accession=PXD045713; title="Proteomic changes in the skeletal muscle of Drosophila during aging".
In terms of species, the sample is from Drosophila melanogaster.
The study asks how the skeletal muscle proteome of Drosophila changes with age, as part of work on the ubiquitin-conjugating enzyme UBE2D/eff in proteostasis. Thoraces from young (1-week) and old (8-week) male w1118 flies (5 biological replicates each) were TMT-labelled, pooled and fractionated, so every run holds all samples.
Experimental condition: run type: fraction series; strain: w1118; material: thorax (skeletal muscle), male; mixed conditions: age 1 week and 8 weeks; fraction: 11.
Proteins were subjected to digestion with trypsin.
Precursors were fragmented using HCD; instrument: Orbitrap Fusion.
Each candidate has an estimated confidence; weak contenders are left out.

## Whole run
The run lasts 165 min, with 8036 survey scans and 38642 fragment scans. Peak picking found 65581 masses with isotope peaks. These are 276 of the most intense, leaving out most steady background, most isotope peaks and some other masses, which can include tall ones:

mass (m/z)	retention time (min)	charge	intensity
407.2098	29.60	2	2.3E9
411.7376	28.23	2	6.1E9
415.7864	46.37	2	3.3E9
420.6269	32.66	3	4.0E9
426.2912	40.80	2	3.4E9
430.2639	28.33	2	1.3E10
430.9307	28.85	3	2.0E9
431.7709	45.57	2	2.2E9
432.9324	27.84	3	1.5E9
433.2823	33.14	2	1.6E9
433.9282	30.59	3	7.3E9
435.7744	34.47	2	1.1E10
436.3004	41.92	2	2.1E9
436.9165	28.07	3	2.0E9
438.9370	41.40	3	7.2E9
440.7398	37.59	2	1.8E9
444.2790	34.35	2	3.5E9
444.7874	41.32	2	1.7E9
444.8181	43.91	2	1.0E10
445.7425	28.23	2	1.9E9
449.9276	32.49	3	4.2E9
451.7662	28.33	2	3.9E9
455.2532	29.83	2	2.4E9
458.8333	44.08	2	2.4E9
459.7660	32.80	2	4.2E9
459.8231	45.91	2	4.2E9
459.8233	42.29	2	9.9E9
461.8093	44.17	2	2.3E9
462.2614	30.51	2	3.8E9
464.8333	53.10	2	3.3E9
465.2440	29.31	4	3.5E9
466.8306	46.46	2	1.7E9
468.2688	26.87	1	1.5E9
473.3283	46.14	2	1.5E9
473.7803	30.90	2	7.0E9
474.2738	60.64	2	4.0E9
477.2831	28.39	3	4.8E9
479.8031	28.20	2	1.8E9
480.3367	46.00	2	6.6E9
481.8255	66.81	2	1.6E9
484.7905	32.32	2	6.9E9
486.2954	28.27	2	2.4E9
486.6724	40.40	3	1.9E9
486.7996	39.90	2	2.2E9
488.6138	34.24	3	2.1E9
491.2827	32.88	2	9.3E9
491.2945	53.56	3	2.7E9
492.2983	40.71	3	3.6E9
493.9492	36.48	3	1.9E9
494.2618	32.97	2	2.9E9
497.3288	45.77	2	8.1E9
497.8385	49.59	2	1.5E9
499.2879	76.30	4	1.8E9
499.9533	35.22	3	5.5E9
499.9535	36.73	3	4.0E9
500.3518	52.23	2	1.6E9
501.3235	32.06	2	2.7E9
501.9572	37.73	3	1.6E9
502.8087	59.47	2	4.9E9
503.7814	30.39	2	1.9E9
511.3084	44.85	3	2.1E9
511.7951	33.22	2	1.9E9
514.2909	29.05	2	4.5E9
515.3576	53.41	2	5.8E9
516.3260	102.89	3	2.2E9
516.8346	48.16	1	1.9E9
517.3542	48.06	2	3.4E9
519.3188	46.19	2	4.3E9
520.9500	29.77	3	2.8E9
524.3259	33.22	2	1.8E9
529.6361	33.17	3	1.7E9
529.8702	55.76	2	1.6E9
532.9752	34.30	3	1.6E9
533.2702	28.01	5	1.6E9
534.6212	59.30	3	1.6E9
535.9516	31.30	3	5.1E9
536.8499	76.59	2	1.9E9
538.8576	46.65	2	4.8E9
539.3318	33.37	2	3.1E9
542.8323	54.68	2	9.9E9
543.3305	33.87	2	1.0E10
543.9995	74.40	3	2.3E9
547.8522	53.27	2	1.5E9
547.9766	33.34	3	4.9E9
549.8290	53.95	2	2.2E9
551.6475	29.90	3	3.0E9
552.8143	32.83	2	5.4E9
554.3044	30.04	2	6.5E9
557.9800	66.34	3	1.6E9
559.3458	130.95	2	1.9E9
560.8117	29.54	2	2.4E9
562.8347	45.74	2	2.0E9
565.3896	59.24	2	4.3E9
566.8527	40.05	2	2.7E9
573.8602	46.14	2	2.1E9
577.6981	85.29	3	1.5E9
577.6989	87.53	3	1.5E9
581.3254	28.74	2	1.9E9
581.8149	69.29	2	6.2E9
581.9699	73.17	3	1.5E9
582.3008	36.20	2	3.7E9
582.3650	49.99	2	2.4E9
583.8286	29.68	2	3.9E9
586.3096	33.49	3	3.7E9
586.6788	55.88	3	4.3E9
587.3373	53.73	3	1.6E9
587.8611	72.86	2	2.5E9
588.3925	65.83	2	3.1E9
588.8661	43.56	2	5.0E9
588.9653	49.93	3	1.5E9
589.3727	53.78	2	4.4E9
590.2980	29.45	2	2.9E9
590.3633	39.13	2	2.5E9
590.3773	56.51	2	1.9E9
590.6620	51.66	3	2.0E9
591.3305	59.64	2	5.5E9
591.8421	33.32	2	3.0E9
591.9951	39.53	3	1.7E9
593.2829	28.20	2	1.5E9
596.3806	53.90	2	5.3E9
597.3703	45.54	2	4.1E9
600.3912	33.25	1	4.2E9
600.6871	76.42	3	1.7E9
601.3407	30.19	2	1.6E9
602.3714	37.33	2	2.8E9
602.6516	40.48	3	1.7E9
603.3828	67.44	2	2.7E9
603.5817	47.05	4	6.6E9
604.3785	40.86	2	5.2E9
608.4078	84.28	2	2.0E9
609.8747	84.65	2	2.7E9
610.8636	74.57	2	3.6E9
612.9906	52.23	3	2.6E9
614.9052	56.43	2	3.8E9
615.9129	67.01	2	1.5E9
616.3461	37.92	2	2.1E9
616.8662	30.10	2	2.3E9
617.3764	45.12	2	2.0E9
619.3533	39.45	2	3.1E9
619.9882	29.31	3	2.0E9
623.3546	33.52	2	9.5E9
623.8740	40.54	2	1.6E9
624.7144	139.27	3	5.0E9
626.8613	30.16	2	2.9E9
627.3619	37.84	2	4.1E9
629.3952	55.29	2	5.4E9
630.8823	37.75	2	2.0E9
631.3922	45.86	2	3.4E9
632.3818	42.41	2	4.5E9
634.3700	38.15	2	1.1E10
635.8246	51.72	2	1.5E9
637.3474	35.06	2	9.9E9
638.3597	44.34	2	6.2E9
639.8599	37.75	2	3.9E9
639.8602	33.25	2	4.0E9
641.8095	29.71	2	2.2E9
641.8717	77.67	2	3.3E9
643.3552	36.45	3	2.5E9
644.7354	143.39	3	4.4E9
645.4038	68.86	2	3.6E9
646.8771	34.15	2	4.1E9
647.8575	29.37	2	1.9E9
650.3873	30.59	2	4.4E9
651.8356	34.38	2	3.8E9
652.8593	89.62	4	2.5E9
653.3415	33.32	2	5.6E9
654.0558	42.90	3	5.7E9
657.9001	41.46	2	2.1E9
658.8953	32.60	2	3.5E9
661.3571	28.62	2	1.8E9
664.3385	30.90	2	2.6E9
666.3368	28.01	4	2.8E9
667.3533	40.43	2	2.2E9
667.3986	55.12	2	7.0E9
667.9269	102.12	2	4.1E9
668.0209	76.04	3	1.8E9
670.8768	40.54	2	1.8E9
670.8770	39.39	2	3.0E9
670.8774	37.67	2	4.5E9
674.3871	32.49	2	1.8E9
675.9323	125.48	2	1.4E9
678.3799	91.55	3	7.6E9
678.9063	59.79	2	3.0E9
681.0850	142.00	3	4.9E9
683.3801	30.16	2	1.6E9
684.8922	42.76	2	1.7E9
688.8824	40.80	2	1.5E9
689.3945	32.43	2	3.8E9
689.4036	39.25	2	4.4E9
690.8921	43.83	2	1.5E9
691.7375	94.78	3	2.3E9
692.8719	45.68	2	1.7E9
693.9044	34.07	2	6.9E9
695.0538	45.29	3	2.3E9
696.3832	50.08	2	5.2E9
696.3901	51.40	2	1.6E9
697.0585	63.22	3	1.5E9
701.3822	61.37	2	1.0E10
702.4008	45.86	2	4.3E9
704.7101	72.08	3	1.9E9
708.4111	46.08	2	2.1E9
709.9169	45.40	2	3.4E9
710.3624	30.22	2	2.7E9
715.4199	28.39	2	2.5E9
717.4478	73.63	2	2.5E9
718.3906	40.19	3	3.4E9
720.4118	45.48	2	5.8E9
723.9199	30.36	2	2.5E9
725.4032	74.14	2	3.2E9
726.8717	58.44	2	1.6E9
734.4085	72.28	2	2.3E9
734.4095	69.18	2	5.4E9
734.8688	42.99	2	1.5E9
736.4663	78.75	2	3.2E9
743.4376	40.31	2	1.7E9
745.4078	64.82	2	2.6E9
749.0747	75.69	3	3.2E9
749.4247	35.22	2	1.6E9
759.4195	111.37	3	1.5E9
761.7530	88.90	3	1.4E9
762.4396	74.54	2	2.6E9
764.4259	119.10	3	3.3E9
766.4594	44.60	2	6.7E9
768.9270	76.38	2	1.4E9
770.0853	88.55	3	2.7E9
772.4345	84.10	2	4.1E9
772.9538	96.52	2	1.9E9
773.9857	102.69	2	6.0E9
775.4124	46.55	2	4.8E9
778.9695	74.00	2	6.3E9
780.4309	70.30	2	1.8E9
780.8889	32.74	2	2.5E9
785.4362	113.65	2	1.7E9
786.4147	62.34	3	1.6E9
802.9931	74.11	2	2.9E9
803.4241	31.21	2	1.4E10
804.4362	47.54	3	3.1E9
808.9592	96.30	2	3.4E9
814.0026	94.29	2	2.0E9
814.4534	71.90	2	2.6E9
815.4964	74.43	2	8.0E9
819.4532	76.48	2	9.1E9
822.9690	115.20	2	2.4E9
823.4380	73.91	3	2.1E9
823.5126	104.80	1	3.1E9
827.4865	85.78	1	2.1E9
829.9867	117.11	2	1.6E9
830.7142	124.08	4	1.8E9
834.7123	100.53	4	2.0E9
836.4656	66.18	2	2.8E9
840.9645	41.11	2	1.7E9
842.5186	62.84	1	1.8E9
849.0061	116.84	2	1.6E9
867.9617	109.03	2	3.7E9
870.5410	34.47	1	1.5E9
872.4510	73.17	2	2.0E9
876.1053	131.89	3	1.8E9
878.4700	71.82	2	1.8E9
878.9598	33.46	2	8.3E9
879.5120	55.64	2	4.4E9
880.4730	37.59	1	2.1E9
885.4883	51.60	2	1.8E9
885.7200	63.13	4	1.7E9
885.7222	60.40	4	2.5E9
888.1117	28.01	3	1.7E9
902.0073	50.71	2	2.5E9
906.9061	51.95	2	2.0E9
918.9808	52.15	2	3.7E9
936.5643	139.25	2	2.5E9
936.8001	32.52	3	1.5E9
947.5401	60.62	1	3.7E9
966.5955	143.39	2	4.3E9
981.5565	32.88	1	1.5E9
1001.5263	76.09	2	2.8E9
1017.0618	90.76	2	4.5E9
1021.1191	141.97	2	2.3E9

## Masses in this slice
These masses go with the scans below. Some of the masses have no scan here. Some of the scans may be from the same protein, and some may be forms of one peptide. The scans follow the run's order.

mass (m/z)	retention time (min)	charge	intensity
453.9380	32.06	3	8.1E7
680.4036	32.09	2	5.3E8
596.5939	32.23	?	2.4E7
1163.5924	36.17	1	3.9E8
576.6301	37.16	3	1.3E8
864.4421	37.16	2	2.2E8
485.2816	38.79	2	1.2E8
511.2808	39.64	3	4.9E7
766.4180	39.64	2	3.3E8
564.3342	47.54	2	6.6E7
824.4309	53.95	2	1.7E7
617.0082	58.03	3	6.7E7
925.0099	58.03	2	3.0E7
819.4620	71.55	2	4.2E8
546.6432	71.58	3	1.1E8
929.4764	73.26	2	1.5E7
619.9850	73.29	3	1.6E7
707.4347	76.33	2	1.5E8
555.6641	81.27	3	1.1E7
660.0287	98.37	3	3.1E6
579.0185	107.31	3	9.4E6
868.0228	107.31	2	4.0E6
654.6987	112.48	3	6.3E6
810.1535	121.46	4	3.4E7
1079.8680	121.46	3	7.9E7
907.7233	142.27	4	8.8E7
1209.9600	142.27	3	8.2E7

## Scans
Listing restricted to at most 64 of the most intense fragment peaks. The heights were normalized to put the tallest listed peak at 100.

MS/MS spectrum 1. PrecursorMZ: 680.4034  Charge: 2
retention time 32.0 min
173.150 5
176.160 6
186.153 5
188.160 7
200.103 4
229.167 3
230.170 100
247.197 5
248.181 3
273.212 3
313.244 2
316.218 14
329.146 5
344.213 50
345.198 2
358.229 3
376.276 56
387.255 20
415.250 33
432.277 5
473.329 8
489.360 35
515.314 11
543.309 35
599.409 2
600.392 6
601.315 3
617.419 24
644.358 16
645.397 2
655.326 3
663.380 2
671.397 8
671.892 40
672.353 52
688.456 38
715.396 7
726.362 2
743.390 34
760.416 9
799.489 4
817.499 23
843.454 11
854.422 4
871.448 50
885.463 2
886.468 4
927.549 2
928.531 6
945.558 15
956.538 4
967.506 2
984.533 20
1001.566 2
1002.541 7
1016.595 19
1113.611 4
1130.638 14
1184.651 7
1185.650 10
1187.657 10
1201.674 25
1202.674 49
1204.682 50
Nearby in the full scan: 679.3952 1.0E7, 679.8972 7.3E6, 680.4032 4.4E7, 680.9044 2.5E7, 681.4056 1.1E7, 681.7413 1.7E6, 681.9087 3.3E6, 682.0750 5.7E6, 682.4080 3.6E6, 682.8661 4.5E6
Peptide: (tmt)-NAQEAQLK(tmt) (prob. 99%)
Assigned peaks: whole tag at 230.170; y1+ at 376.276; b4+ at 672.353; b6+ at 871.448; b1+ at 344.213; parent-NH3++ at 671.892; y4+ at 688.456; y2+ at 489.360; b3+ at 543.309; b5+ at 743.390; b2+ at 415.250; y3+ at 617.419; y5+ at 817.499; a2+ at 387.255; b7+ at 984.533; y7+ at 1016.595; a4+ at 644.358; y6+ at 945.558; a1+ at 316.218; a6+ at 843.454; a3+ at 515.314; parent-H2O++ at 671.397; a5+ at 715.396; y3-NH3+ at 600.392; y6-NH3+ at 928.531; internal AQE at 329.146; b6-NH3+ at 854.422; a7+ at 956.538; y5-H2O+ at 799.489; internal AQ at 200.103; b4-NH3+ at 655.326; b5-NH3+ at 726.362; y3-H2O+ at 599.409; b7-NH3+ at 967.506; y6-H2O+ at 927.549

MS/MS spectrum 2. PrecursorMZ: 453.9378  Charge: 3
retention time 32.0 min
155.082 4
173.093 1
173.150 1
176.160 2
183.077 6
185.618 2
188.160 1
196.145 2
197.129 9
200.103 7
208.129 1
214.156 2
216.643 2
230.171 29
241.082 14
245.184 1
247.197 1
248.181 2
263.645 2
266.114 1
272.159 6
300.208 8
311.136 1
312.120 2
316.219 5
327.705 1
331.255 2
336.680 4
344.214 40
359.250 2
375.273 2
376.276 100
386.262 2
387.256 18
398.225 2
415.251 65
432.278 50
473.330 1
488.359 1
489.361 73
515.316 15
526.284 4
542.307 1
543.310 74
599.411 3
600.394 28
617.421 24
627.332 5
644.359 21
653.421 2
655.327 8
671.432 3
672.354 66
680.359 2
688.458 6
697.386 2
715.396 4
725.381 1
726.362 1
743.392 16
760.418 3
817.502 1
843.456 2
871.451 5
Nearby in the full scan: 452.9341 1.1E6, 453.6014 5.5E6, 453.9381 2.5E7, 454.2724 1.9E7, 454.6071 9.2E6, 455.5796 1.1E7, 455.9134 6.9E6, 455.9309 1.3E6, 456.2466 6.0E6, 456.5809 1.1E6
The same neutral mass as scan 1, at another charge and at about the same time. Shared peaks include scan 1's b4+, b5+, b6+, y1+, y2+, y3+, y4+ and y5+.
Peptide: (tmt)-NAQEAQLK(tmt) (prob. 99%)
Assigned peaks: y1+ at 376.276; b3+ at 543.310; y2+ at 489.361; b4+ at 672.354; b2+ at 415.251; b1+ at 344.214; whole tag at 230.171; y3-NH3+ at 600.394; y3+ at 617.421; a4+ at 644.359; a2+ at 387.256; b5+ at 743.392; a3+ at 515.316; b4-NH3+ at 655.327; internal AQ at 200.103; y4+ at 688.458; a1+ at 316.219; b6+ at 871.451; b3-NH3+ at 526.284; a5+ at 715.396; y3-H2O+ at 599.411; y4-NH3+ at 671.432; y1-NH3+ at 359.250; a6+ at 843.456; b2-NH3+ at 398.225; b5-NH3+ at 726.362; y5+ at 817.502; b5-H2O+ at 725.381; y2++ at 245.184

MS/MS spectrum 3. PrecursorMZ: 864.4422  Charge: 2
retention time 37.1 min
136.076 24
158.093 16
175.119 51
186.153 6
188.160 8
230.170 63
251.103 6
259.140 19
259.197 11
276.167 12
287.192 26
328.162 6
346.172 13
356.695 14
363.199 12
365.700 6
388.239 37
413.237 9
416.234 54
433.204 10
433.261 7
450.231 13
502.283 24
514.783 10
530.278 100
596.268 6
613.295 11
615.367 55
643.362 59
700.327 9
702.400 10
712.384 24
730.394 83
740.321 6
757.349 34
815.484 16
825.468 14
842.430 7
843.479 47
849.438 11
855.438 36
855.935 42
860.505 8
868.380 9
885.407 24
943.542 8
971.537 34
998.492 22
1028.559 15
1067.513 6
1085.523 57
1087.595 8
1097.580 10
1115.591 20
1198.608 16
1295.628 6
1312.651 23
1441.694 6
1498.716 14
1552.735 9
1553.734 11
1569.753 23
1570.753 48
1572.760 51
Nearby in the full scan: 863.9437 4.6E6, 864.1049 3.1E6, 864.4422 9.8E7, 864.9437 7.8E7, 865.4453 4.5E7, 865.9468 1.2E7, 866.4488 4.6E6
Peptide: (tmt)-GENISLQGSYSSTR (prob. 99%)
Assigned peaks: b3+ at 530.278; b5+ at 730.394; whole tag at 230.170; b4+ at 643.362; y10+ at 1085.523; a4+ at 615.367; b2+ at 416.234; y1+ at 175.119; b6+ at 843.479; parent-NH3++ at 855.935; a2+ at 388.239; parent-H2O++ at 855.438; y7+ at 757.349; b7+ at 971.537; b1+ at 287.192; y8+ at 885.407; b5-H2O+ at 712.384; immonium Y at 136.076; a3+ at 502.283; y12+ at 1312.651; y9+ at 998.492; b9+ at 1115.591; y2-NH3+ at 259.140; a6+ at 815.484; y11+ at 1198.608; y1-NH3+ at 158.093; b8+ at 1028.559; b6-H2O+ at 825.468; y3-NH3+ at 346.172; y4+ at 450.231; y3+ at 363.199; y2+ at 276.167; y5+ at 613.295; a1+ at 259.197; y4-NH3+ at 433.204; a5+ at 702.400; b9-H2O+ at 1097.580; y6+ at 700.327; y8-NH3+ at 868.380; a9+ at 1087.595; a7+ at 943.542; y10-H2O+ at 1067.513; internal SY at 251.103; y5-NH3+ at 596.268; y7-NH3+ at 740.321; y12-NH3+ at 1295.628; y13+ at 1441.694

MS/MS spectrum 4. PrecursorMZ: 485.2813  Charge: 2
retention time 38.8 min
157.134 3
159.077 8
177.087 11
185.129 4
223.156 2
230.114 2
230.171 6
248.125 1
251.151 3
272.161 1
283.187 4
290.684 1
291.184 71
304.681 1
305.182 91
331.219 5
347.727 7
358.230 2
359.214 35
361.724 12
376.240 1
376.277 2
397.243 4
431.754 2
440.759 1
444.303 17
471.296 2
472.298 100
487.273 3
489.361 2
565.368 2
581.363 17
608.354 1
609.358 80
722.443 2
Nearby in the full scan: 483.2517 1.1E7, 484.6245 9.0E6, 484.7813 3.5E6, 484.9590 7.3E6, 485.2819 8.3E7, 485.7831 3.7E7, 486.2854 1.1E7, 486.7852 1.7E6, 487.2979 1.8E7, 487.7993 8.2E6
Peptide: (tmt)-EIHLASA (prob. 99%)
Assigned peaks: b2+ at 472.298; b3+ at 609.358; b1+ at 359.214; a3+ at 581.363; a2+ at 444.303; b4++ at 361.724; y2+ at 177.087; y2-H2O+ at 159.077; whole tag at 230.171; a1+ at 331.219; b5++ at 397.243; internal LA at 185.129; internal IH at 251.151; internal LA-CO at 157.134; b4+ at 722.443; b6-H2O++ at 431.754; y3-H2O+ at 230.114; internal IH-CO at 223.156; y3+ at 248.125; internal LAS at 272.161; b6++ at 440.759

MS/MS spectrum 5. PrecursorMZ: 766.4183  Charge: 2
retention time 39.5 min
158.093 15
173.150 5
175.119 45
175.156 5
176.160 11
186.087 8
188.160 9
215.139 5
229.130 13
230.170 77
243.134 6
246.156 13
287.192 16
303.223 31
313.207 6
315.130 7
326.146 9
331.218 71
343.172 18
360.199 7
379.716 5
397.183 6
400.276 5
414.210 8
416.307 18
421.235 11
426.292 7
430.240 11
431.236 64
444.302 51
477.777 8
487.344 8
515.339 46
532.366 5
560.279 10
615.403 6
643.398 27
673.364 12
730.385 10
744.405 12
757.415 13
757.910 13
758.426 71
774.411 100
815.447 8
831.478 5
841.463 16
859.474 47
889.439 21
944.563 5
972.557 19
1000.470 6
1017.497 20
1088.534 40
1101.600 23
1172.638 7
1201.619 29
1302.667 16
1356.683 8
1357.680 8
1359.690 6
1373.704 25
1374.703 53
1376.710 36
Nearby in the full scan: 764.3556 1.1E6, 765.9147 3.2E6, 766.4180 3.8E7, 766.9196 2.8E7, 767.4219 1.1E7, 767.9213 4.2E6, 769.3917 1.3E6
Peptide: (tmt)-TLAQDTLEANAR (prob. 99%)
Assigned peaks: y7+ at 774.411; whole tag at 230.170; b1+ at 331.218; b5+ at 758.426; y4+ at 431.236; b2+ at 444.302; b6+ at 859.474; b3+ at 515.339; y1+ at 175.119; y10+ at 1088.534; a1+ at 303.223; y11+ at 1201.619; b4+ at 643.398; b8+ at 1101.600; y8+ at 889.439; y9+ at 1017.497; b7+ at 972.557; y3-NH3+ at 343.172; a2+ at 416.307; b6-H2O+ at 841.463; y1-NH3+ at 158.093; parent-NH3++ at 757.910; parent-H2O++ at 757.415; y2-NH3+ at 229.130; y2+ at 246.156; y6+ at 673.364; y5+ at 560.279; internal AN at 186.087; a3+ at 487.344; y4-NH3+ at 414.210; b9+ at 1172.638; y3+ at 360.199; internal AQD at 315.130; b2-H2O+ at 426.292; a4+ at 615.403; internal LE at 243.134; y9-NH3+ at 1000.470; internal TL at 215.139; a7+ at 944.563; a6+ at 831.478

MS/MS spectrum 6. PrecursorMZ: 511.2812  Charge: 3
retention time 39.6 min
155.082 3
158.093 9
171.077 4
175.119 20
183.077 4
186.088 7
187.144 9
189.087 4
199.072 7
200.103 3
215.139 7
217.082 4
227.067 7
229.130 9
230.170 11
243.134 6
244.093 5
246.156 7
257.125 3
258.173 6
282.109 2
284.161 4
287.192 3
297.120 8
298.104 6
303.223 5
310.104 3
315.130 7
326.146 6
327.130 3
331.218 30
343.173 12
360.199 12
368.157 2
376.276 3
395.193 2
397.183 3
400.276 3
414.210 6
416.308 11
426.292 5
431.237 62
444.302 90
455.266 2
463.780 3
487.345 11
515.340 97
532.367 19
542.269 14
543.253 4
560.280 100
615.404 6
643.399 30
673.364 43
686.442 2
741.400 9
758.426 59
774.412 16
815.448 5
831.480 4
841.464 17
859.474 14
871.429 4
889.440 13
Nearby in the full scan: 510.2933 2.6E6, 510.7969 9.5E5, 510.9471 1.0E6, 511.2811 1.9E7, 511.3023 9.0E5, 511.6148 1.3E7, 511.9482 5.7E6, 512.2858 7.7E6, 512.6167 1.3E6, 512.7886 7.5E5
The same neutral mass as scan 5, in a different charge state and at about the same time. Shared peaks include scan 5's y1+, y2+, y3+, y4+, y5+, y6+, y7+ and y8+.
Peptide: (tmt)-TLAQDTLEANAR (prob. 99%)
Assigned peaks: y5+ at 560.280; b3+ at 515.340; b2+ at 444.302; y4+ at 431.237; b5+ at 758.426; y6+ at 673.364; b1+ at 331.218; b4+ at 643.399; y1+ at 175.119; b6-H2O+ at 841.464; y7+ at 774.412; y5-H2O+ at 542.269; b6+ at 859.474; y8+ at 889.440; y3+ at 360.199; y3-NH3+ at 343.173; whole tag at 230.170; a2+ at 416.308; a3+ at 487.345; internal TL-CO at 187.144; b5-NH3+ at 741.400; y1-NH3+ at 158.093; y2-NH3+ at 229.130; y2+ at 246.156; internal AN at 186.088; internal AQD at 315.130; internal DT-H2O at 199.072; internal TL at 215.139; a4+ at 615.404; y4-NH3+ at 414.210; internal LE at 243.134; internal QD at 244.093; b2-H2O+ at 426.292; a1+ at 303.223; y8-H2O+ at 871.429; a6+ at 831.480; y5-NH3+ at 543.253; internal DT-CO at 189.087; internal DT at 217.082; internal AQ at 200.103; internal ANA at 257.125

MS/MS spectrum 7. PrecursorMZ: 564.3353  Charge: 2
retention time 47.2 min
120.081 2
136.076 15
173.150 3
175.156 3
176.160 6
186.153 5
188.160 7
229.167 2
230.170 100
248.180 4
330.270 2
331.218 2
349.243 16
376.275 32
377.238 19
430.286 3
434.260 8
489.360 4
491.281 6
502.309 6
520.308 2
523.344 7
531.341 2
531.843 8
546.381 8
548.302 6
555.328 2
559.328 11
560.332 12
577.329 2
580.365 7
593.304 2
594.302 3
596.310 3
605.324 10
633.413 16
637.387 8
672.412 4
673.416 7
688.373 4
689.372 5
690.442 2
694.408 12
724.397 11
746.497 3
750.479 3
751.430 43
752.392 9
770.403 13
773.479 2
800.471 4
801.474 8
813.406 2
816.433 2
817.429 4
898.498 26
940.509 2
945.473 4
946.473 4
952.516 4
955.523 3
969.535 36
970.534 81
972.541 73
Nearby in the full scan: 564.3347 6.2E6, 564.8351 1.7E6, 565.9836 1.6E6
Peptide: (tmt)-FGGGGFK(tmt) (prob. 99%)
Assigned peaks: whole tag at 230.170; y6+ at 751.430; y1+ at 376.275; b1+ at 377.238; a1+ at 349.243; y5+ at 694.408; a6+ at 724.397; b5+ at 605.324; b6+ at 752.392; y4+ at 637.387; b2+ at 434.260; y3+ at 580.365; y2+ at 523.344; b3+ at 491.281; b4+ at 548.302; immonium F at 120.081; a5+ at 577.329; a4+ at 520.308; parent-H2O++ at 555.328

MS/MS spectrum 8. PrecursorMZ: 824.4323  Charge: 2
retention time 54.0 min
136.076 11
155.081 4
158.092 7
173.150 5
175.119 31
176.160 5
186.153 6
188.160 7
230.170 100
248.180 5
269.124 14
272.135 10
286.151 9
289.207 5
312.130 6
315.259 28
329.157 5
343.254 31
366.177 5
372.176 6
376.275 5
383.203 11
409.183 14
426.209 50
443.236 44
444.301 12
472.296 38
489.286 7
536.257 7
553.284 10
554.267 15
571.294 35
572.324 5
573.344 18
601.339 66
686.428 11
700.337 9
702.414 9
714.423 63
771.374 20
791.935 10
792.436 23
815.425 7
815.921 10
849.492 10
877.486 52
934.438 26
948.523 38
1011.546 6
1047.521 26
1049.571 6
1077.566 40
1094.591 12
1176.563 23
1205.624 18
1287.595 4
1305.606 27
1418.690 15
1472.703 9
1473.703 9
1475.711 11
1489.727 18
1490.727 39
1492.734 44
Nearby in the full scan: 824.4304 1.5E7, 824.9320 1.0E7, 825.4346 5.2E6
Peptide: (tmt)-LEELYAEQPGNR (prob. 99%)
Assigned peaks: whole tag at 230.170; b3+ at 601.339; b4+ at 714.423; b5+ at 877.486; y4-NH3+ at 426.209; y4+ at 443.236; b7+ at 1077.566; b2+ at 472.296; b6+ at 948.523; y5+ at 571.294; b1+ at 343.254; y1+ at 175.119; a1+ at 315.259; y11+ at 1305.606; y8+ at 934.438; y9+ at 1047.521; y10+ at 1176.563; y7+ at 771.374; a3+ at 573.344; b8+ at 1205.624; y5-NH3+ at 554.267; internal PGN at 269.124; a2+ at 444.301; a4+ at 686.428; immonium Y at 136.076; parent-NH3++ at 815.921; a5+ at 849.492; y2-NH3+ at 272.135; y6+ at 700.337; parent-H2O++ at 815.425; y1-NH3+ at 158.092; a7+ at 1049.571; internal EEL at 372.176; y3-NH3+ at 329.157; y11-H2O+ at 1287.595; internal PG at 155.081

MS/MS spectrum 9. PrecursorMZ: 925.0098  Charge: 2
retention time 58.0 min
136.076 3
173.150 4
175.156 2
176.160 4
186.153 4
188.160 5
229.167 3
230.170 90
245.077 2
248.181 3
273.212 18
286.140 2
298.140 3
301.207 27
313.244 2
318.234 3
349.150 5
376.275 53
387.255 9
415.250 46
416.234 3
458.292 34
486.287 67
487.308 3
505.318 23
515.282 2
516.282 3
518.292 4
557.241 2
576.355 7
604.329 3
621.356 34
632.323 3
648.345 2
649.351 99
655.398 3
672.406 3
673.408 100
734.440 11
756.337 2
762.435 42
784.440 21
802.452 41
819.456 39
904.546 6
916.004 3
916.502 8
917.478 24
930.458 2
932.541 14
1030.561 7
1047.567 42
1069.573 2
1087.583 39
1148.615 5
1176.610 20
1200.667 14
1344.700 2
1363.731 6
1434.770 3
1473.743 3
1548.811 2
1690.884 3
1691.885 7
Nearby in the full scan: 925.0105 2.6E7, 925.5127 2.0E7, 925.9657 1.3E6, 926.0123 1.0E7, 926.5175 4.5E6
Peptide: (tmt)-ANAYIGIDEPAEK(tmt) (prob. 99%)
Assigned peaks: y4+ at 673.408; b4+ at 649.351; whole tag at 230.170; b3+ at 486.287; y1+ at 376.275; b2+ at 415.250; b8+ at 1047.567; b5+ at 762.435; y5+ at 802.452; y8+ at 1087.583; b6+ at 819.456; a4+ at 621.356; a3+ at 458.292; b1+ at 301.207; y6+ at 917.478; y2+ at 505.318; y5-H2O+ at 784.440; b9+ at 1176.610; a1+ at 273.212; y9+ at 1200.667; b7+ at 932.541; a5+ at 734.440; a2+ at 387.255; parent-NH3++ at 916.502; y7+ at 1030.561; y3+ at 576.355; y10+ at 1363.731; a7+ at 904.546; internal NAY at 349.150; a9+ at 1148.615; internal EPA at 298.140; parent-H2O++ at 916.004; b4-NH3+ at 632.323; y11+ at 1434.770; immonium Y at 136.076; b12+ at 1473.743; y2-H2O+ at 487.308; y4-H2O+ at 655.398; y8-H2O+ at 1069.573; b11+ at 1344.700; y12+ at 1548.811; internal DE at 245.077; internal GID at 286.140

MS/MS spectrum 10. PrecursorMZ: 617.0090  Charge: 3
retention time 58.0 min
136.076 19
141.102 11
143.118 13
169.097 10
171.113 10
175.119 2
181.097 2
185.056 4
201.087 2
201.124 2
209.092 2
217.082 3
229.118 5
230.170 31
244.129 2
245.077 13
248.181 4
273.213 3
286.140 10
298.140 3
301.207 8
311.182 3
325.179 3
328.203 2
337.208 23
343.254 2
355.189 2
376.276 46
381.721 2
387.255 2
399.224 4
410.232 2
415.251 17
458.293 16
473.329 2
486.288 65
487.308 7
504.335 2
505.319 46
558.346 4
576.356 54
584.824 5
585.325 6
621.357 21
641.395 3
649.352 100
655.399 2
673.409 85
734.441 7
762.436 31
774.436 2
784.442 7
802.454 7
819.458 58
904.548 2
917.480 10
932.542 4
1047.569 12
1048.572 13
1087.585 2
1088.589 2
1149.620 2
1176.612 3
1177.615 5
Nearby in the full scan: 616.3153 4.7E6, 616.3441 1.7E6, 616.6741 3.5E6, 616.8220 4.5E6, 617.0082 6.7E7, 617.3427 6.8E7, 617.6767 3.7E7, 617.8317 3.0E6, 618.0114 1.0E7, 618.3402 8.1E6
Same neutral mass as scan 9, in a different charge state and at about the same time. Recurring here: scan 9's b9+, y1+, y2+, y3+, y4+, y5+, y6+ and y8+.
Peptide: (tmt)-ANAYIGIDEPAEK(tmt) (prob. 99%)
Assigned peaks: b4+ at 649.352; y4+ at 673.409; b3+ at 486.288; b6+ at 819.458; y3+ at 576.356; y2+ at 505.319; y1+ at 376.276; b5+ at 762.436; whole tag at 230.170; y4++ at 337.208; a4+ at 621.357; immonium Y at 136.076; b2+ at 415.251; a3+ at 458.293; internal DE at 245.077; internal IG-CO at 143.118; b8+ 13C at 1048.572; b8+ at 1047.569; internal PA-CO at 141.102; internal GID at 286.140; internal IG at 171.113; y6+ at 917.480; internal PA at 169.097; b1+ at 301.207; y2-H2O+ at 487.308; a5+ at 734.441; y5-H2O+ at 784.442; y5+ at 802.454; internal ID at 229.118; b9+ 13C at 1177.615; internal IGID at 399.224; b7+ at 932.542; y3-H2O+ at 558.346; b9+ at 1176.612; internal DE-CO at 217.082; a1+ at 273.213; internal EPA at 298.140; a7+ at 904.548; a2+ at 387.255; y4-H2O+ at 655.399; y8+ 13C at 1088.589; internal ID-CO at 201.124; internal AE at 201.087; y4-H2O++ at 328.203; y8+ at 1087.585

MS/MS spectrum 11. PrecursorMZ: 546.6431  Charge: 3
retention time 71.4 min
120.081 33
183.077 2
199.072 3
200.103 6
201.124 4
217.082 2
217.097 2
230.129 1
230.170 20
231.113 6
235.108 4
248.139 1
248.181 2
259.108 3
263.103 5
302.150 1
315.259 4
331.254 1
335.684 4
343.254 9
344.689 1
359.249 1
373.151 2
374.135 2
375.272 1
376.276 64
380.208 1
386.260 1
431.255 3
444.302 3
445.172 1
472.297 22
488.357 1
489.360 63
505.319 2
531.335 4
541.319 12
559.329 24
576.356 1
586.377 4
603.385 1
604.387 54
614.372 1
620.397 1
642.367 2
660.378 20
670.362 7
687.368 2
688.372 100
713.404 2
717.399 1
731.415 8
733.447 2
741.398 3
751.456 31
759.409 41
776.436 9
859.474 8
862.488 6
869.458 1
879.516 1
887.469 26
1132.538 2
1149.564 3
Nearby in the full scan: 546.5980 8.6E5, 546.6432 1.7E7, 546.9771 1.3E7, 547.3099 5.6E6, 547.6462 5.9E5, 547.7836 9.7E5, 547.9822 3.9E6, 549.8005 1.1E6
Peptide: (tmt)-LESEAQFDLK(tmt) (prob. 99%)
Assigned peaks: b4+ at 688.372; y1+ at 376.276; y2+ at 489.360; y3+ at 604.387; b5+ at 759.409; immonium F at 120.081; y4+ at 751.456; b6+ at 887.469; b3+ at 559.329; b2+ at 472.297; a4+ at 660.378; whole tag at 230.170; b3-H2O+ at 541.319; b1+ at 343.254; a6+ at 859.474; a5+ at 731.415; b4-H2O+ at 670.362; internal AQ at 200.103; y5-NH3+ at 862.488; internal FD at 263.103; y3-H2O+ at 586.377; a3+ at 531.335; internal FD-CO at 235.108; a1+ at 315.259; b8+ at 1149.564; y5-H2O++ at 431.255; internal ES-H2O at 199.072; a2+ at 444.302; b5-H2O+ at 741.398; y4-H2O+ at 733.447; internal ES at 217.082; b8-NH3+ at 1132.538; y5+ at 879.516; b6-H2O+ at 869.458; y1-NH3+ at 359.249

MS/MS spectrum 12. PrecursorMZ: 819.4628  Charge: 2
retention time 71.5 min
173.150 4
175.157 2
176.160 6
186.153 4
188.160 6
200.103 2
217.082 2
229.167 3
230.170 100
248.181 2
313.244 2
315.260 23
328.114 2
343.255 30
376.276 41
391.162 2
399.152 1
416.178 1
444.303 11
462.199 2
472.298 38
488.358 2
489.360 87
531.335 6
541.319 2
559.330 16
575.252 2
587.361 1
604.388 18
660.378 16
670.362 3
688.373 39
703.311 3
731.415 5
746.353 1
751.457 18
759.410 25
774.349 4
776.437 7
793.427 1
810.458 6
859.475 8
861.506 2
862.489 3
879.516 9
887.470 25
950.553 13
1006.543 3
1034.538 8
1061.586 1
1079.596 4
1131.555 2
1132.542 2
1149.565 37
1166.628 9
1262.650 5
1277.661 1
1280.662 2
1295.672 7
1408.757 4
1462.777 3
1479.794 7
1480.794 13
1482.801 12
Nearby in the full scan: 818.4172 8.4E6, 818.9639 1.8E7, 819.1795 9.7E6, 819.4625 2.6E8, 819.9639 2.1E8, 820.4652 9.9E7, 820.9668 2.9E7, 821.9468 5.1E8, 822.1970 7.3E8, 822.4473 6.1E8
Same neutral mass as scan 11, in a different charge state and at about the same time. Recurring here: that scan's b5+, b6+, b8+, y1+, y2+, y3+, y4+ and y5+.
Peptide: (tmt)-LESEAQFDLK(tmt) (prob. 99%)
Assigned peaks: whole tag at 230.170; y2+ at 489.360; y1+ at 376.276; b4+ at 688.373; b2+ at 472.298; b8+ at 1149.565; b1+ at 343.255; b6+ at 887.470; b5+ at 759.410; a1+ at 315.260; y4+ at 751.457; y3+ at 604.388; b3+ at 559.330; a4+ at 660.378; y6+ at 950.553; a2+ at 444.303; y8+ at 1166.628; y5+ at 879.516; b7+ at 1034.538; a6+ at 859.475; y9+ at 1295.672; parent-H2O++ at 810.458; a3+ at 531.335; a5+ at 731.415; b9+ at 1262.650; y7+ at 1079.596; y5-NH3+ at 862.489; b4-H2O+ at 670.362; a7+ at 1006.543; b8-NH3+ at 1132.542; internal AQ at 200.103; b8-H2O+ at 1131.555; internal QFD at 391.162; b3-H2O+ at 541.319; internal ES at 217.082; y5-H2O+ at 861.506; internal AQFD at 462.199; y9-H2O+ at 1277.661; y3-NH3+ at 587.361; y7-H2O+ at 1061.586; internal SEAQ at 416.178

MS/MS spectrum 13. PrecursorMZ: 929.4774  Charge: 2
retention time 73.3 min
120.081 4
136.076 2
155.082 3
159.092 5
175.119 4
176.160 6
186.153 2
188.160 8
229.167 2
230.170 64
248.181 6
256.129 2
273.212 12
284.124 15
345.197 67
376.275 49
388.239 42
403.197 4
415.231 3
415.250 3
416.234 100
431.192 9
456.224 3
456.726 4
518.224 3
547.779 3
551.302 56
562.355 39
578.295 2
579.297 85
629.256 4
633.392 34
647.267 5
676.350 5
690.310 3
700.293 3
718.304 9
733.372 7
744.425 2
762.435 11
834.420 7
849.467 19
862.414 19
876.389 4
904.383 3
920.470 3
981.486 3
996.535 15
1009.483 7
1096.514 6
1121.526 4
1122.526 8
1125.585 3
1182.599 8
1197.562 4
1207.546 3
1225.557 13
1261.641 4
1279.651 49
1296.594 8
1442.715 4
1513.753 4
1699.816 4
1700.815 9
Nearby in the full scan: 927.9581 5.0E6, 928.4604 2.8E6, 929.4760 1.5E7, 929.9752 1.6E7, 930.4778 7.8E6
Peptide: (tmt)-DAYPGEFSEAWK(tmt) (prob. 99%)
Assigned peaks: b2+ at 416.234; b3+ at 579.297; b1+ at 345.197; whole tag at 230.170; a3+ at 551.302; y1+ at 376.275; y9+ at 1279.651; a2+ at 388.239; y2+ at 562.355; y3+ at 633.392; b6+ at 862.414; y5+ at 849.467; y6+ at 996.535; internal PGE at 284.124; b9+ at 1225.557; y4+ at 762.435; internal PGEF at 431.192; y8+ at 1182.599; b10+ at 1296.594; a6+ at 834.420; b7+ at 1009.483; b5+ at 733.372; b8+ at 1096.514; internal PGEFSE at 647.267; b4+ at 676.350; immonium W at 159.092; a9+ at 1197.562; y10+ at 1442.715; y11+ at 1513.753; y9-H2O+ at 1261.641; immonium F at 120.081; internal PGEFS at 518.224; internal PG at 155.082; y7+ at 1125.585; a7+ at 981.486; parent-H2O++ at 920.470; b9-H2O+ at 1207.546; y4-H2O+ at 744.425; immonium Y at 136.076

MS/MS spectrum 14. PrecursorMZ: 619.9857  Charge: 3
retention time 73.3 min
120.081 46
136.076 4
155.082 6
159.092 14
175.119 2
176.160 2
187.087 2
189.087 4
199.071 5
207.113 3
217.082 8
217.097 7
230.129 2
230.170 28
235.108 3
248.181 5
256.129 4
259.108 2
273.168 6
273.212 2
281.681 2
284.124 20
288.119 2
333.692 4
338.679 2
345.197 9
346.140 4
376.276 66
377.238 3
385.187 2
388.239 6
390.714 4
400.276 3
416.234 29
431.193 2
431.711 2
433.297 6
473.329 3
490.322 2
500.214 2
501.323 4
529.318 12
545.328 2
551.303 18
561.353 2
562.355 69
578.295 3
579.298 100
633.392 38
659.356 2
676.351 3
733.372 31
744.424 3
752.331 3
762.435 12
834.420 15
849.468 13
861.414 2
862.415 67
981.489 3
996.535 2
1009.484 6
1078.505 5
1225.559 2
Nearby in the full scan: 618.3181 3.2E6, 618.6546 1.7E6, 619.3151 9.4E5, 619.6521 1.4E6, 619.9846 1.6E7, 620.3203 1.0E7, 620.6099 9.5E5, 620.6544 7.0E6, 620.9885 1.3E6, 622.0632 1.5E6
The same neutral mass as scan 13, at another charge and at about the same time. The peaks in common include that scan's b7+, b9+, y1+, y2+, y3+, y4+, y5+ and y6+.
Peptide: (tmt)-DAYPGEFSEAWK(tmt) (prob. 99%)
Assigned peaks: b3+ at 579.298; y2+ at 562.355; b6+ at 862.415; y1+ at 376.276; immonium F at 120.081; y3+ at 633.392; b5+ at 733.372; b2+ at 416.234; whole tag at 230.170; internal PGE at 284.124; a3+ at 551.303; a6+ at 834.420; immonium W at 159.092; y5+ at 849.468; y4+ at 762.435; b1+ at 345.197; internal SE at 217.082; y2-NH3++ at 273.168; a2+ at 388.239; b7+ at 1009.484; internal PG at 155.082; b8-H2O+ at 1078.505; internal SE-H2O at 199.071; immonium Y at 136.076; internal SE-CO at 189.087; y4-H2O+ at 744.424; internal AY at 235.108; internal AY-CO at 207.113; b4+ at 676.351; a7+ at 981.489; internal PGEF at 431.193; y6+ at 996.535; b9+ at 1225.559; internal SEA at 288.119; y2-NH3+ at 545.328; y2++ at 281.681

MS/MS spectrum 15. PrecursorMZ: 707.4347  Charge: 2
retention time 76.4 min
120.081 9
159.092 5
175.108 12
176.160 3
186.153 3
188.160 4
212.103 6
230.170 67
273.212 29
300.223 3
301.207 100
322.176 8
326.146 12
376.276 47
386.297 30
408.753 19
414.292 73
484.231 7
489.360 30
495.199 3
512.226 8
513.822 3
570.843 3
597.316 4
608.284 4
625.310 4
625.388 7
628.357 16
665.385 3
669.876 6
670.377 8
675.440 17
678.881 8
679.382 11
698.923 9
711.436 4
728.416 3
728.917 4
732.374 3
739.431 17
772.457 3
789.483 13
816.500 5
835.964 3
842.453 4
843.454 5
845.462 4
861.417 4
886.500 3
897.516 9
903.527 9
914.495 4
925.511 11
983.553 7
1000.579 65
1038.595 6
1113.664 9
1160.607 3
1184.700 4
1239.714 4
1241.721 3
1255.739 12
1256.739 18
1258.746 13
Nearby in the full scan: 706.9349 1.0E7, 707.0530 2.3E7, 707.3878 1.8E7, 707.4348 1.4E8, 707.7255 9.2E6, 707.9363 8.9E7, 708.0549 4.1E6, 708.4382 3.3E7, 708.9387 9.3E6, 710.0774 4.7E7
Peptide: (tmt)-ALPNNWLK(tmt) (prob. 99%)
Assigned peaks: b1+ at 301.207; b2+ at 414.292; whole tag at 230.170; y6+ at 1000.579; y1+ at 376.276; y2+ at 489.360; a2+ at 386.297; a1+ at 273.212; b5+ at 739.431; y3+ at 675.440; y4+ at 789.483; internal PNN at 326.146; b6+ at 925.511; y7+ at 1113.664; y5+ at 903.527; parent-NH3++ at 698.923; a6+ at 897.516; internal PNNW at 512.226; b4+ at 625.388; y6-NH3+ at 983.553; internal PN at 212.103; b7+ at 1038.595; immonium W at 159.092; a5+ at 711.436; internal PNNWL at 625.310; y5-NH3+ at 886.500; y4-NH3+ at 772.457

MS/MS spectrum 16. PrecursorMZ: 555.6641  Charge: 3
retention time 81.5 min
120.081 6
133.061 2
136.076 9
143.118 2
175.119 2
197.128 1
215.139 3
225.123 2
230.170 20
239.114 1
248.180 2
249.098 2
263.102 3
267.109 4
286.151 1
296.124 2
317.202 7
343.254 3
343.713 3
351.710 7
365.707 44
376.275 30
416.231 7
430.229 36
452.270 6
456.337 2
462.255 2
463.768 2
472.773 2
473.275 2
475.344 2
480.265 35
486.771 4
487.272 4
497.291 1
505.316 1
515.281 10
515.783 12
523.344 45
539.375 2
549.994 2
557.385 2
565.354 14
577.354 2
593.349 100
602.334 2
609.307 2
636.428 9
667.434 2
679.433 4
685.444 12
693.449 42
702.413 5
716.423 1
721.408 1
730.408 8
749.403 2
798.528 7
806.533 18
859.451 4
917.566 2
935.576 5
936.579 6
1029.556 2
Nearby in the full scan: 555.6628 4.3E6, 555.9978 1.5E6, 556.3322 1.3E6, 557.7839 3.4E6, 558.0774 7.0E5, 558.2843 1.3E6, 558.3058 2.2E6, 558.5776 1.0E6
Peptide: (tmt)-SYLHELGIFK(tmt) (prob. 99%)
Assigned peaks: b3+ at 593.349; y2+ at 523.344; b4++ at 365.707; y4+ at 693.449; b5++ at 430.229; b2+ at 480.265; y1+ at 376.275; whole tag at 230.170; y5+ at 806.533; a3+ at 565.354; b7++ 13C at 515.783; b7++ at 515.281; y3+ at 636.428; immonium Y at 136.076; b4+ at 730.408; b1+ at 317.202; a2+ at 452.270; immonium F at 120.081; y6+ 13C at 936.579; y6+ at 935.576; a4+ at 702.413; b6++ 13C at 487.272; b6++ at 486.771; b5+ at 859.451; internal HE at 267.109; internal HE-H2O at 249.098; y6-H2O+ at 917.566; b2-H2O+ at 462.255; b7+ at 1029.556; internal HE-CO at 239.114

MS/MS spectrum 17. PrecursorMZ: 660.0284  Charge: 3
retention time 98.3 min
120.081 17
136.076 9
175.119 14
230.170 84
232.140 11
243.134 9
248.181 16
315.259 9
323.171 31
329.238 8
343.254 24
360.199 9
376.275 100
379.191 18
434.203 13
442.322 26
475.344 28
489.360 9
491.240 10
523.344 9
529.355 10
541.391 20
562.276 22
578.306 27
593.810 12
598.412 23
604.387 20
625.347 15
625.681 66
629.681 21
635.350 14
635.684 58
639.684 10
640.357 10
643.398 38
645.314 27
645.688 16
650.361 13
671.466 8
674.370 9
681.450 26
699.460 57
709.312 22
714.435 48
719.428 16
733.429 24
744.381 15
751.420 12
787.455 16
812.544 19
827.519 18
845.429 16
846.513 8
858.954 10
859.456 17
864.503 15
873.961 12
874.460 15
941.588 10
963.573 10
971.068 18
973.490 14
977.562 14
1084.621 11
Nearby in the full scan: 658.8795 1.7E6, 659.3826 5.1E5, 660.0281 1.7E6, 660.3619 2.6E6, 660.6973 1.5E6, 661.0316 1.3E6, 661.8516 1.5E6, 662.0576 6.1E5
Peptide: (tmt)-LVVGTLEGATVM(ox)AMQGR (prob. 99%)
Assigned peaks: whole tag at 230.170; b5+ at 699.460; y6-CH4SO+ at 645.314; b5-H2O+ at 681.450; b2+ at 442.322; b1+ at 343.254; b4+ at 598.412; y5+ at 562.276; y6+ at 709.312; b3+ at 541.391; b6+ at 812.544; y8-CH4SO+ at 845.429; y7-CH4SO+ at 744.381; y10-CH4SO+ at 973.490; y1+ at 175.119; y2+ at 232.140; y4+ at 491.240; b7+ at 941.588; y3+ at 360.199; a1+ at 315.259; a5+ at 671.466

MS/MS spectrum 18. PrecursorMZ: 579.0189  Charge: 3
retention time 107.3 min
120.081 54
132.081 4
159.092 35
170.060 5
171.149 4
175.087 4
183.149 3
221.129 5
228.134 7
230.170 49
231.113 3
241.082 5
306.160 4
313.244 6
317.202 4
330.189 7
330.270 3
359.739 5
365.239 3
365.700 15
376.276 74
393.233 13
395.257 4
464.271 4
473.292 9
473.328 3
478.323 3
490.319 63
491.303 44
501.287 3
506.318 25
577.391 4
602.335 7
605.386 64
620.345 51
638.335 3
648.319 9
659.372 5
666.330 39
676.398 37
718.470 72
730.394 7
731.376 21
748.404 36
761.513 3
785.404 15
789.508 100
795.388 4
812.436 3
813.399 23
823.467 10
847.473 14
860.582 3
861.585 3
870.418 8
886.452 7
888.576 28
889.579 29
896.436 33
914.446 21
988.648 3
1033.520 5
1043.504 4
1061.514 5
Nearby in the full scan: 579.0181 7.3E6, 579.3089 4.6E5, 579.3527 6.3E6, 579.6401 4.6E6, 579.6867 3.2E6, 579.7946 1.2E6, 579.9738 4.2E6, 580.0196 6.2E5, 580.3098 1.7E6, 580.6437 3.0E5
Peptide: (tmt)-YLVLAVVQEDK(tmt) (prob. 99%)
Assigned peaks: b5+ at 789.508; y1+ at 376.276; b4+ at 718.470; b3+ at 605.386; y3+ at 620.345; whole tag at 230.170; y2+ at 491.303; y4+ at 748.404; b6+ 13C at 889.579; b6+ at 888.576; b2+ at 506.318; y4-NH3+ at 731.376; y4-H2O++ at 365.700; y5+ at 847.473; b1+ at 393.233; y2-H2O+ at 473.292; internal VQ at 228.134; y3-H2O+ at 602.335; y4-H2O+ at 730.394; a3+ at 577.391; a2+ at 478.323; a1+ at 365.239; a6+ 13C at 861.585; a5+ at 761.513; a6+ at 860.582

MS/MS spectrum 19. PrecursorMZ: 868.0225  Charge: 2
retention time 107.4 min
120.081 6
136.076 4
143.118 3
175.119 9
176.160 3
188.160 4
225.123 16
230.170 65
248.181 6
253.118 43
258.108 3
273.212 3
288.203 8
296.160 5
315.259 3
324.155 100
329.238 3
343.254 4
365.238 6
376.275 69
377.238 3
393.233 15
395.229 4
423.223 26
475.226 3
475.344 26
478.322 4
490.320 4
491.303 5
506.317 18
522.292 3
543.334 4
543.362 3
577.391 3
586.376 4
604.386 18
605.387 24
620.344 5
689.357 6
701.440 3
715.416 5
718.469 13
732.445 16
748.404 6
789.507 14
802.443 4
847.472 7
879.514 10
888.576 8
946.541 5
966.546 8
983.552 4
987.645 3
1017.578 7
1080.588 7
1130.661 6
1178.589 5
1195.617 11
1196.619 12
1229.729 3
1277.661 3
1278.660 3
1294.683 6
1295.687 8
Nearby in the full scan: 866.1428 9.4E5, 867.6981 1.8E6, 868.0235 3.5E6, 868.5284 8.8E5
The same neutral mass as scan 18, in a different charge state and at about the same time. The peaks in common include scan 18's b4+, b5+, b6+, y1+, y2+, y3+, y4+ and y5+.
Peptide: (tmt)-YLVLAVVQEDK(tmt) (prob. 99%)
Assigned peaks: y1+ at 376.275; whole tag at 230.170; b3+ at 605.387; b2+ at 506.317; b1+ at 393.233; b5+ at 789.507; b4+ at 718.469; b6+ at 888.576; y5+ at 847.472; y7+ at 1017.578; a1+ at 365.238; y4+ at 748.404; y8+ at 1130.661; y2+ at 491.303; y3+ at 620.344; y6+ at 946.541; immonium Y at 136.076; a2+ at 478.322; b7+ at 987.645; y9+ at 1229.729; a3+ at 577.391

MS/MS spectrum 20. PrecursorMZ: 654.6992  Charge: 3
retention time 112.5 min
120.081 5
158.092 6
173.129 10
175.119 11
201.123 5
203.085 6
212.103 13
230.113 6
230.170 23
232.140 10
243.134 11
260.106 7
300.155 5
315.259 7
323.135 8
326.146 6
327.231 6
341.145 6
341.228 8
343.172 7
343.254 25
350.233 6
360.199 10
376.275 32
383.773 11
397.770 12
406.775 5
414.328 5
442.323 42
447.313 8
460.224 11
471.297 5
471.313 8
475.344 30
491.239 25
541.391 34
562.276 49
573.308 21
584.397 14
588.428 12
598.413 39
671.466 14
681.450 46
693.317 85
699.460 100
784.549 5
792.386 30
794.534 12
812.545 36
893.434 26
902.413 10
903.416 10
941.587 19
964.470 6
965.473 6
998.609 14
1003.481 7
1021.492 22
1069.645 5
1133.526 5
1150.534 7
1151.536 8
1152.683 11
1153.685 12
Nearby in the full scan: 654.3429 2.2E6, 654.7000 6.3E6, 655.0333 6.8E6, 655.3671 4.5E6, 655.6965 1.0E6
Compared with scan 17, this peptide measures about 15.99 Da lighter. The peaks in common include that scan's b5+, b6+, b7+, y1+, y2+, y3+, y4+ and y5+. Moved by the same mass: scan 17's y6+ to 693.317.
Peptide: (tmt)-LVVGTLEGATVMAMQGR (prob. 90%)
Assigned peaks: b5+ at 699.460; y6+ at 693.317; y5+ at 562.276; b5-H2O+ at 681.450; b2+ at 442.323; b4+ at 598.413; b6+ at 812.545; b3+ at 541.391; y7+ at 792.386; y8+ at 893.434; y4+ at 491.239; b1+ at 343.254; whole tag at 230.170; y10+ at 1021.492; b7+ at 941.587; b8+ at 998.609; a5+ at 671.466; internal GAT-H2O at 212.103; b10-H2O+ 13C at 1153.685; b6-H2O+ at 794.534; y1+ at 175.119; internal LE at 243.134; b10-H2O+ at 1152.683; y3+ at 360.199; internal TV-CO at 173.129; y2+ at 232.140; y11+ 13C at 1151.536; internal MQ at 260.106; y11+ at 1150.534; y3-NH3+ at 343.172; a1+ at 315.259; y10-H2O+ at 1003.481; internal MA at 203.085; y9+ 13C at 965.473; internal GAT at 230.113; y9+ at 964.470; y1-NH3+ at 158.092; a2+ at 414.328; internal TV at 201.123; a6+ at 784.549; b9+ at 1069.645; internal LEG at 300.155

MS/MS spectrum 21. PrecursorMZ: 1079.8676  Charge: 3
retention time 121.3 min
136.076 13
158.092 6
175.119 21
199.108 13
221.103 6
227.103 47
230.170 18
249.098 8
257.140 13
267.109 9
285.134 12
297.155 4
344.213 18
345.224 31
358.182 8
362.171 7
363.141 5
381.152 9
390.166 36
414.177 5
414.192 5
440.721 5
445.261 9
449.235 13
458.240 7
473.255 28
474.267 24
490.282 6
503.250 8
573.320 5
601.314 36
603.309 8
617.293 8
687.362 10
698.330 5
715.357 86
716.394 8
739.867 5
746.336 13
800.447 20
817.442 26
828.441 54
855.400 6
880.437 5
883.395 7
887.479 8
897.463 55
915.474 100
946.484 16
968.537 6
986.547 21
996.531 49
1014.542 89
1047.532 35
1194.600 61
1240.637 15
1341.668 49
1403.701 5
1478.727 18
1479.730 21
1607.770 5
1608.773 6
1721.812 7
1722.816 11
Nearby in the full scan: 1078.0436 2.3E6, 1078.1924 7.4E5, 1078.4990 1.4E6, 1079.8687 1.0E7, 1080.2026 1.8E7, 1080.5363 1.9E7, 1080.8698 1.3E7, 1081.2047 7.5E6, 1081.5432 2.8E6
Peptide: (tmt)-NEQNISVPEYLNEHFFTETLEEGLR (prob. 99%)
Assigned peaks: b6+ at 915.474; b7+ at 1014.542; b4+ at 715.357; y10+ at 1194.600; b6-H2O+ at 897.463; b5+ at 828.441; y11+ at 1341.668; b7-H2O+ at 996.531; internal PE at 227.103; b3+ at 601.314; internal PEY at 390.166; y9+ at 1047.532; y3+ at 345.224; b2+ at 473.255; y7+ at 817.442; y4+ at 474.267; a7+ at 986.547; y1+ at 175.119; y12+ 13C at 1479.730; a5+ at 800.447; b1+ at 344.213; whole tag at 230.170; y12+ at 1478.727; y8+ at 946.484; b9+ at 1240.637; internal PEYLNE at 746.336; internal PE-CO at 199.108; internal HF-CO at 257.140; immonium Y at 136.076; internal HF at 285.134; y14+ 13C at 1722.816; a4+ at 687.362; internal EH at 267.109; internal NEH at 381.152; a2+ at 445.261; internal PEYLN at 617.293; y5+ at 603.309; internal EH-H2O at 249.098; a6+ at 887.479; y6+ at 716.394; internal PEYL at 503.250; y14+ at 1721.812; y1-NH3+ at 158.092; y13+ 13C at 1608.773; a3+ at 573.320; b10+ at 1403.701; y13+ at 1607.770; internal NEH-H2O at 363.141; y12++ at 739.867; b4-NH3+ at 698.330; internal EHF at 414.177

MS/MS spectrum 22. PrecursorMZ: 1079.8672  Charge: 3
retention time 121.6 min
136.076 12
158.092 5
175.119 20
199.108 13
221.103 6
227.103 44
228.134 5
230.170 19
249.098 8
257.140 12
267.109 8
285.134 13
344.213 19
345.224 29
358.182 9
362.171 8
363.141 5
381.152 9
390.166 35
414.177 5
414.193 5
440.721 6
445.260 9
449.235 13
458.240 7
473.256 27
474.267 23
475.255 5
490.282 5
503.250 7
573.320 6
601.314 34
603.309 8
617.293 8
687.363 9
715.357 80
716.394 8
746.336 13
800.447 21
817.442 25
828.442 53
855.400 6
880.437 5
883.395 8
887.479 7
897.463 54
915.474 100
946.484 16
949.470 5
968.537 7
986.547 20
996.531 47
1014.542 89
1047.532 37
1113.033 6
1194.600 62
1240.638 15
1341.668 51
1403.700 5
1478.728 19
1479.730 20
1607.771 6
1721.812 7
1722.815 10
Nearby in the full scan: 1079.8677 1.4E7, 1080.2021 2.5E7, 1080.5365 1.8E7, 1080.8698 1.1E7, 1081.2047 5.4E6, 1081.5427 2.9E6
The same precursor as scan 21 and at about the same time. The peaks in common include scan 21's y7+, y8+, y9+, y10+, y11+, y12+, y13+ and y14+.
Peptide: (tmt)-NEQNISVPEYLNEHFFTETLEEGLR (prob. 99%)
Assigned peaks: b6+ at 915.474; b7+ at 1014.542; b4+ at 715.357; y10+ at 1194.600; b6-H2O+ at 897.463; b5+ at 828.442; y11+ at 1341.668; b7-H2O+ at 996.531; internal PE at 227.103; y9+ at 1047.532; internal PEY at 390.166; b3+ at 601.314; y3+ at 345.224; b2+ at 473.256; y7+ at 817.442; y4+ at 474.267; a5+ at 800.447; a7+ at 986.547; y1+ at 175.119; y12+ 13C at 1479.730; whole tag at 230.170; y12+ at 1478.728; b1+ at 344.213; y8+ at 946.484; b9+ at 1240.638; internal PEYLNE at 746.336; internal PE-CO at 199.108; internal HF at 285.134; immonium Y at 136.076; internal HF-CO at 257.140; y14+ 13C at 1722.815; a2+ at 445.260; internal NEH at 381.152; a4+ at 687.363; y5+ at 603.309; internal EH at 267.109; y6+ at 716.394; internal PEYLN at 617.293; internal EH-H2O at 249.098; a6+ at 887.479; internal PEYL at 503.250; y14+ at 1721.812; a3+ at 573.320; y13+ at 1607.771; y1-NH3+ at 158.092; b10+ at 1403.700; internal NEH-H2O at 363.141; internal NI at 228.134; internal EHF at 414.177

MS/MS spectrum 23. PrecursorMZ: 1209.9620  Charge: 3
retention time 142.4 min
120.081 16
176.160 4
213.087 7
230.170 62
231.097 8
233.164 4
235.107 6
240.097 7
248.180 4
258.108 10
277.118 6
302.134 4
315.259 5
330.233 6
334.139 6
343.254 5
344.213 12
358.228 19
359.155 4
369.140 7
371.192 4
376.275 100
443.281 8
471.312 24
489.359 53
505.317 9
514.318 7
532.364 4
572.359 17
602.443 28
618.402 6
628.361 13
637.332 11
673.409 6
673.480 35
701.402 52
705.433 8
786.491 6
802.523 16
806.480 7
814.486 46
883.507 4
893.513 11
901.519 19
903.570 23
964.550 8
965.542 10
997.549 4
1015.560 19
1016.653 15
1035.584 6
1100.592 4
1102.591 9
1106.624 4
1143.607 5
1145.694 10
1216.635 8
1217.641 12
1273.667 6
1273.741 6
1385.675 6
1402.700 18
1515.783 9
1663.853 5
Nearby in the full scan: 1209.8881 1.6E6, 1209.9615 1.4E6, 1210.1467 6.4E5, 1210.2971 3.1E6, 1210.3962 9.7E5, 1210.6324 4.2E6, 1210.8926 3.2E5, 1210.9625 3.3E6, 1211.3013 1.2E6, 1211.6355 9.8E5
Peptide: (tmt)-QITELSNSNGELFADFETEQELTEALLK(tmt) (prob. 99%)
Assigned peaks: y1+ at 376.275; whole tag at 230.170; y2+ at 489.359; b4+ at 701.402; b5+ at 814.486; y4+ at 673.480; y3+ at 602.443; b2+ at 471.312; y6+ at 903.570; b1+ at 358.228; b6+ at 901.519; b7+ at 1015.560; b11+ at 1402.700; b3+ at 572.359; immonium F at 120.081; y5+ at 802.523; y7+ at 1016.653; b9+ 13C at 1217.641; internal EQ at 258.108; y8+ at 1145.694; b8+ at 1102.591; b12+ at 1515.783; b9+ at 1216.635; y6-H2O++ at 443.281; internal TE at 231.097; internal TE-H2O at 213.087; internal EQ-H2O at 240.097; internal FE at 277.118; b11-NH3+ at 1385.675; a1+ at 330.233; internal FAD at 334.139; b10+ at 1273.667; a5+ at 786.491; a4+ at 673.409; b7-H2O+ at 997.549; internal TEA at 302.134; internal QEL at 371.192; b6-H2O+ at 883.507; internal TEQ at 359.155

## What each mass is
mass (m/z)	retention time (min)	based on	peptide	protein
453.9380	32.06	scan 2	(tmt)-NAQEAQLK(tmt)	LanB2
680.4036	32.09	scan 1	(tmt)-NAQEAQLK(tmt)	LanB2
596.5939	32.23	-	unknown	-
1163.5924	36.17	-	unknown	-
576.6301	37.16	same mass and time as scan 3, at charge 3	(tmt)-GENISLQGSYSSTR	CG7639
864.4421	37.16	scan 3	(tmt)-GENISLQGSYSSTR	CG7639
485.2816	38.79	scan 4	(tmt)-EIHLASA	Purine nucleoside phosphorylase (M9PE19)
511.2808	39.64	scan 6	(tmt)-TLAQDTLEANAR	Gnpda
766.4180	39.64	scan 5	(tmt)-TLAQDTLEANAR	Gnpda
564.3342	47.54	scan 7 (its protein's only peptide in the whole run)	(tmt)-FGGGGFK(tmt)	Rm62 (rests on one peptide)
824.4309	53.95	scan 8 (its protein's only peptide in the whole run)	(tmt)-LEELYAEQPGNR	CG8858 (rests on one peptide)
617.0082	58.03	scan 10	(tmt)-ANAYIGIDEPAEK(tmt)	beta-PheRS
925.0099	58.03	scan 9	(tmt)-ANAYIGIDEPAEK(tmt)	beta-PheRS
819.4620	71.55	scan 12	(tmt)-LESEAQFDLK(tmt)	LanB2
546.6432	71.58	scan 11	(tmt)-LESEAQFDLK(tmt)	LanB2
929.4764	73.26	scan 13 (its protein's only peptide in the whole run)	(tmt)-DAYPGEFSEAWK(tmt)	dre4 (rests on one peptide)
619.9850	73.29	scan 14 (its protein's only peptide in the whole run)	(tmt)-DAYPGEFSEAWK(tmt)	dre4 (rests on one peptide)
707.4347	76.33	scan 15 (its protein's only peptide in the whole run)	(tmt)-ALPNNWLK(tmt)	CD98hc (rests on one peptide)
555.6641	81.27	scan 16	(tmt)-SYLHELGIFK(tmt)	CG7639
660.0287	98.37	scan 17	(tmt)-LVVGTLEGATVM(ox)AMQGR	Purine nucleoside phosphorylase (M9PE19)
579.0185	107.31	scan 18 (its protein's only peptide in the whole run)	(tmt)-YLVLAVVQEDK(tmt)	Tmx3 (rests on one peptide)
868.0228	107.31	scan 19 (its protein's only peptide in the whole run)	(tmt)-YLVLAVVQEDK(tmt)	Tmx3 (rests on one peptide)
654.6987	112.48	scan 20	(tmt)-LVVGTLEGATVMAMQGR	Purine nucleoside phosphorylase (M9PE19)
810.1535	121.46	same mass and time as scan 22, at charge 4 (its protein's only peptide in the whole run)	(tmt)-NEQNISVPEYLNEHFFTETLEEGLR	RH54067p (Q8SXE7) (rests on one peptide)
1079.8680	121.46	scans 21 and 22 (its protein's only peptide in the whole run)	(tmt)-NEQNISVPEYLNEHFFTETLEEGLR	RH54067p (Q8SXE7) (rests on one peptide)
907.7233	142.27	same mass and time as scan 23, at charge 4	(tmt)-QITELSNSNGELFADFETEQELTEALLK(tmt)	LanB2
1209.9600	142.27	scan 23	(tmt)-QITELSNSNGELFADFETEQELTEALLK(tmt)	LanB2

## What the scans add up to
- Scans 1, 2, 11, 12 and 23: 3 peptides of Laminin subunit gamma-1 (LanB2, P15215). These scans cover residues 1217-1226, 1329-1356 and 1455-1462 of its 1639 residues.
- Scans 3 and 16: 2 peptides of SAM50-like protein CG7639 (CG7639, Q9V784). These scans cover residues 66-75 and 134-147 of its 443 residues.
- Scans 4, 17 and 20: 2 peptides of Purine nucleoside phosphorylase (CG16760, M9PE19). These scans cover residues 175-191 and 390-396 of its 396 residues.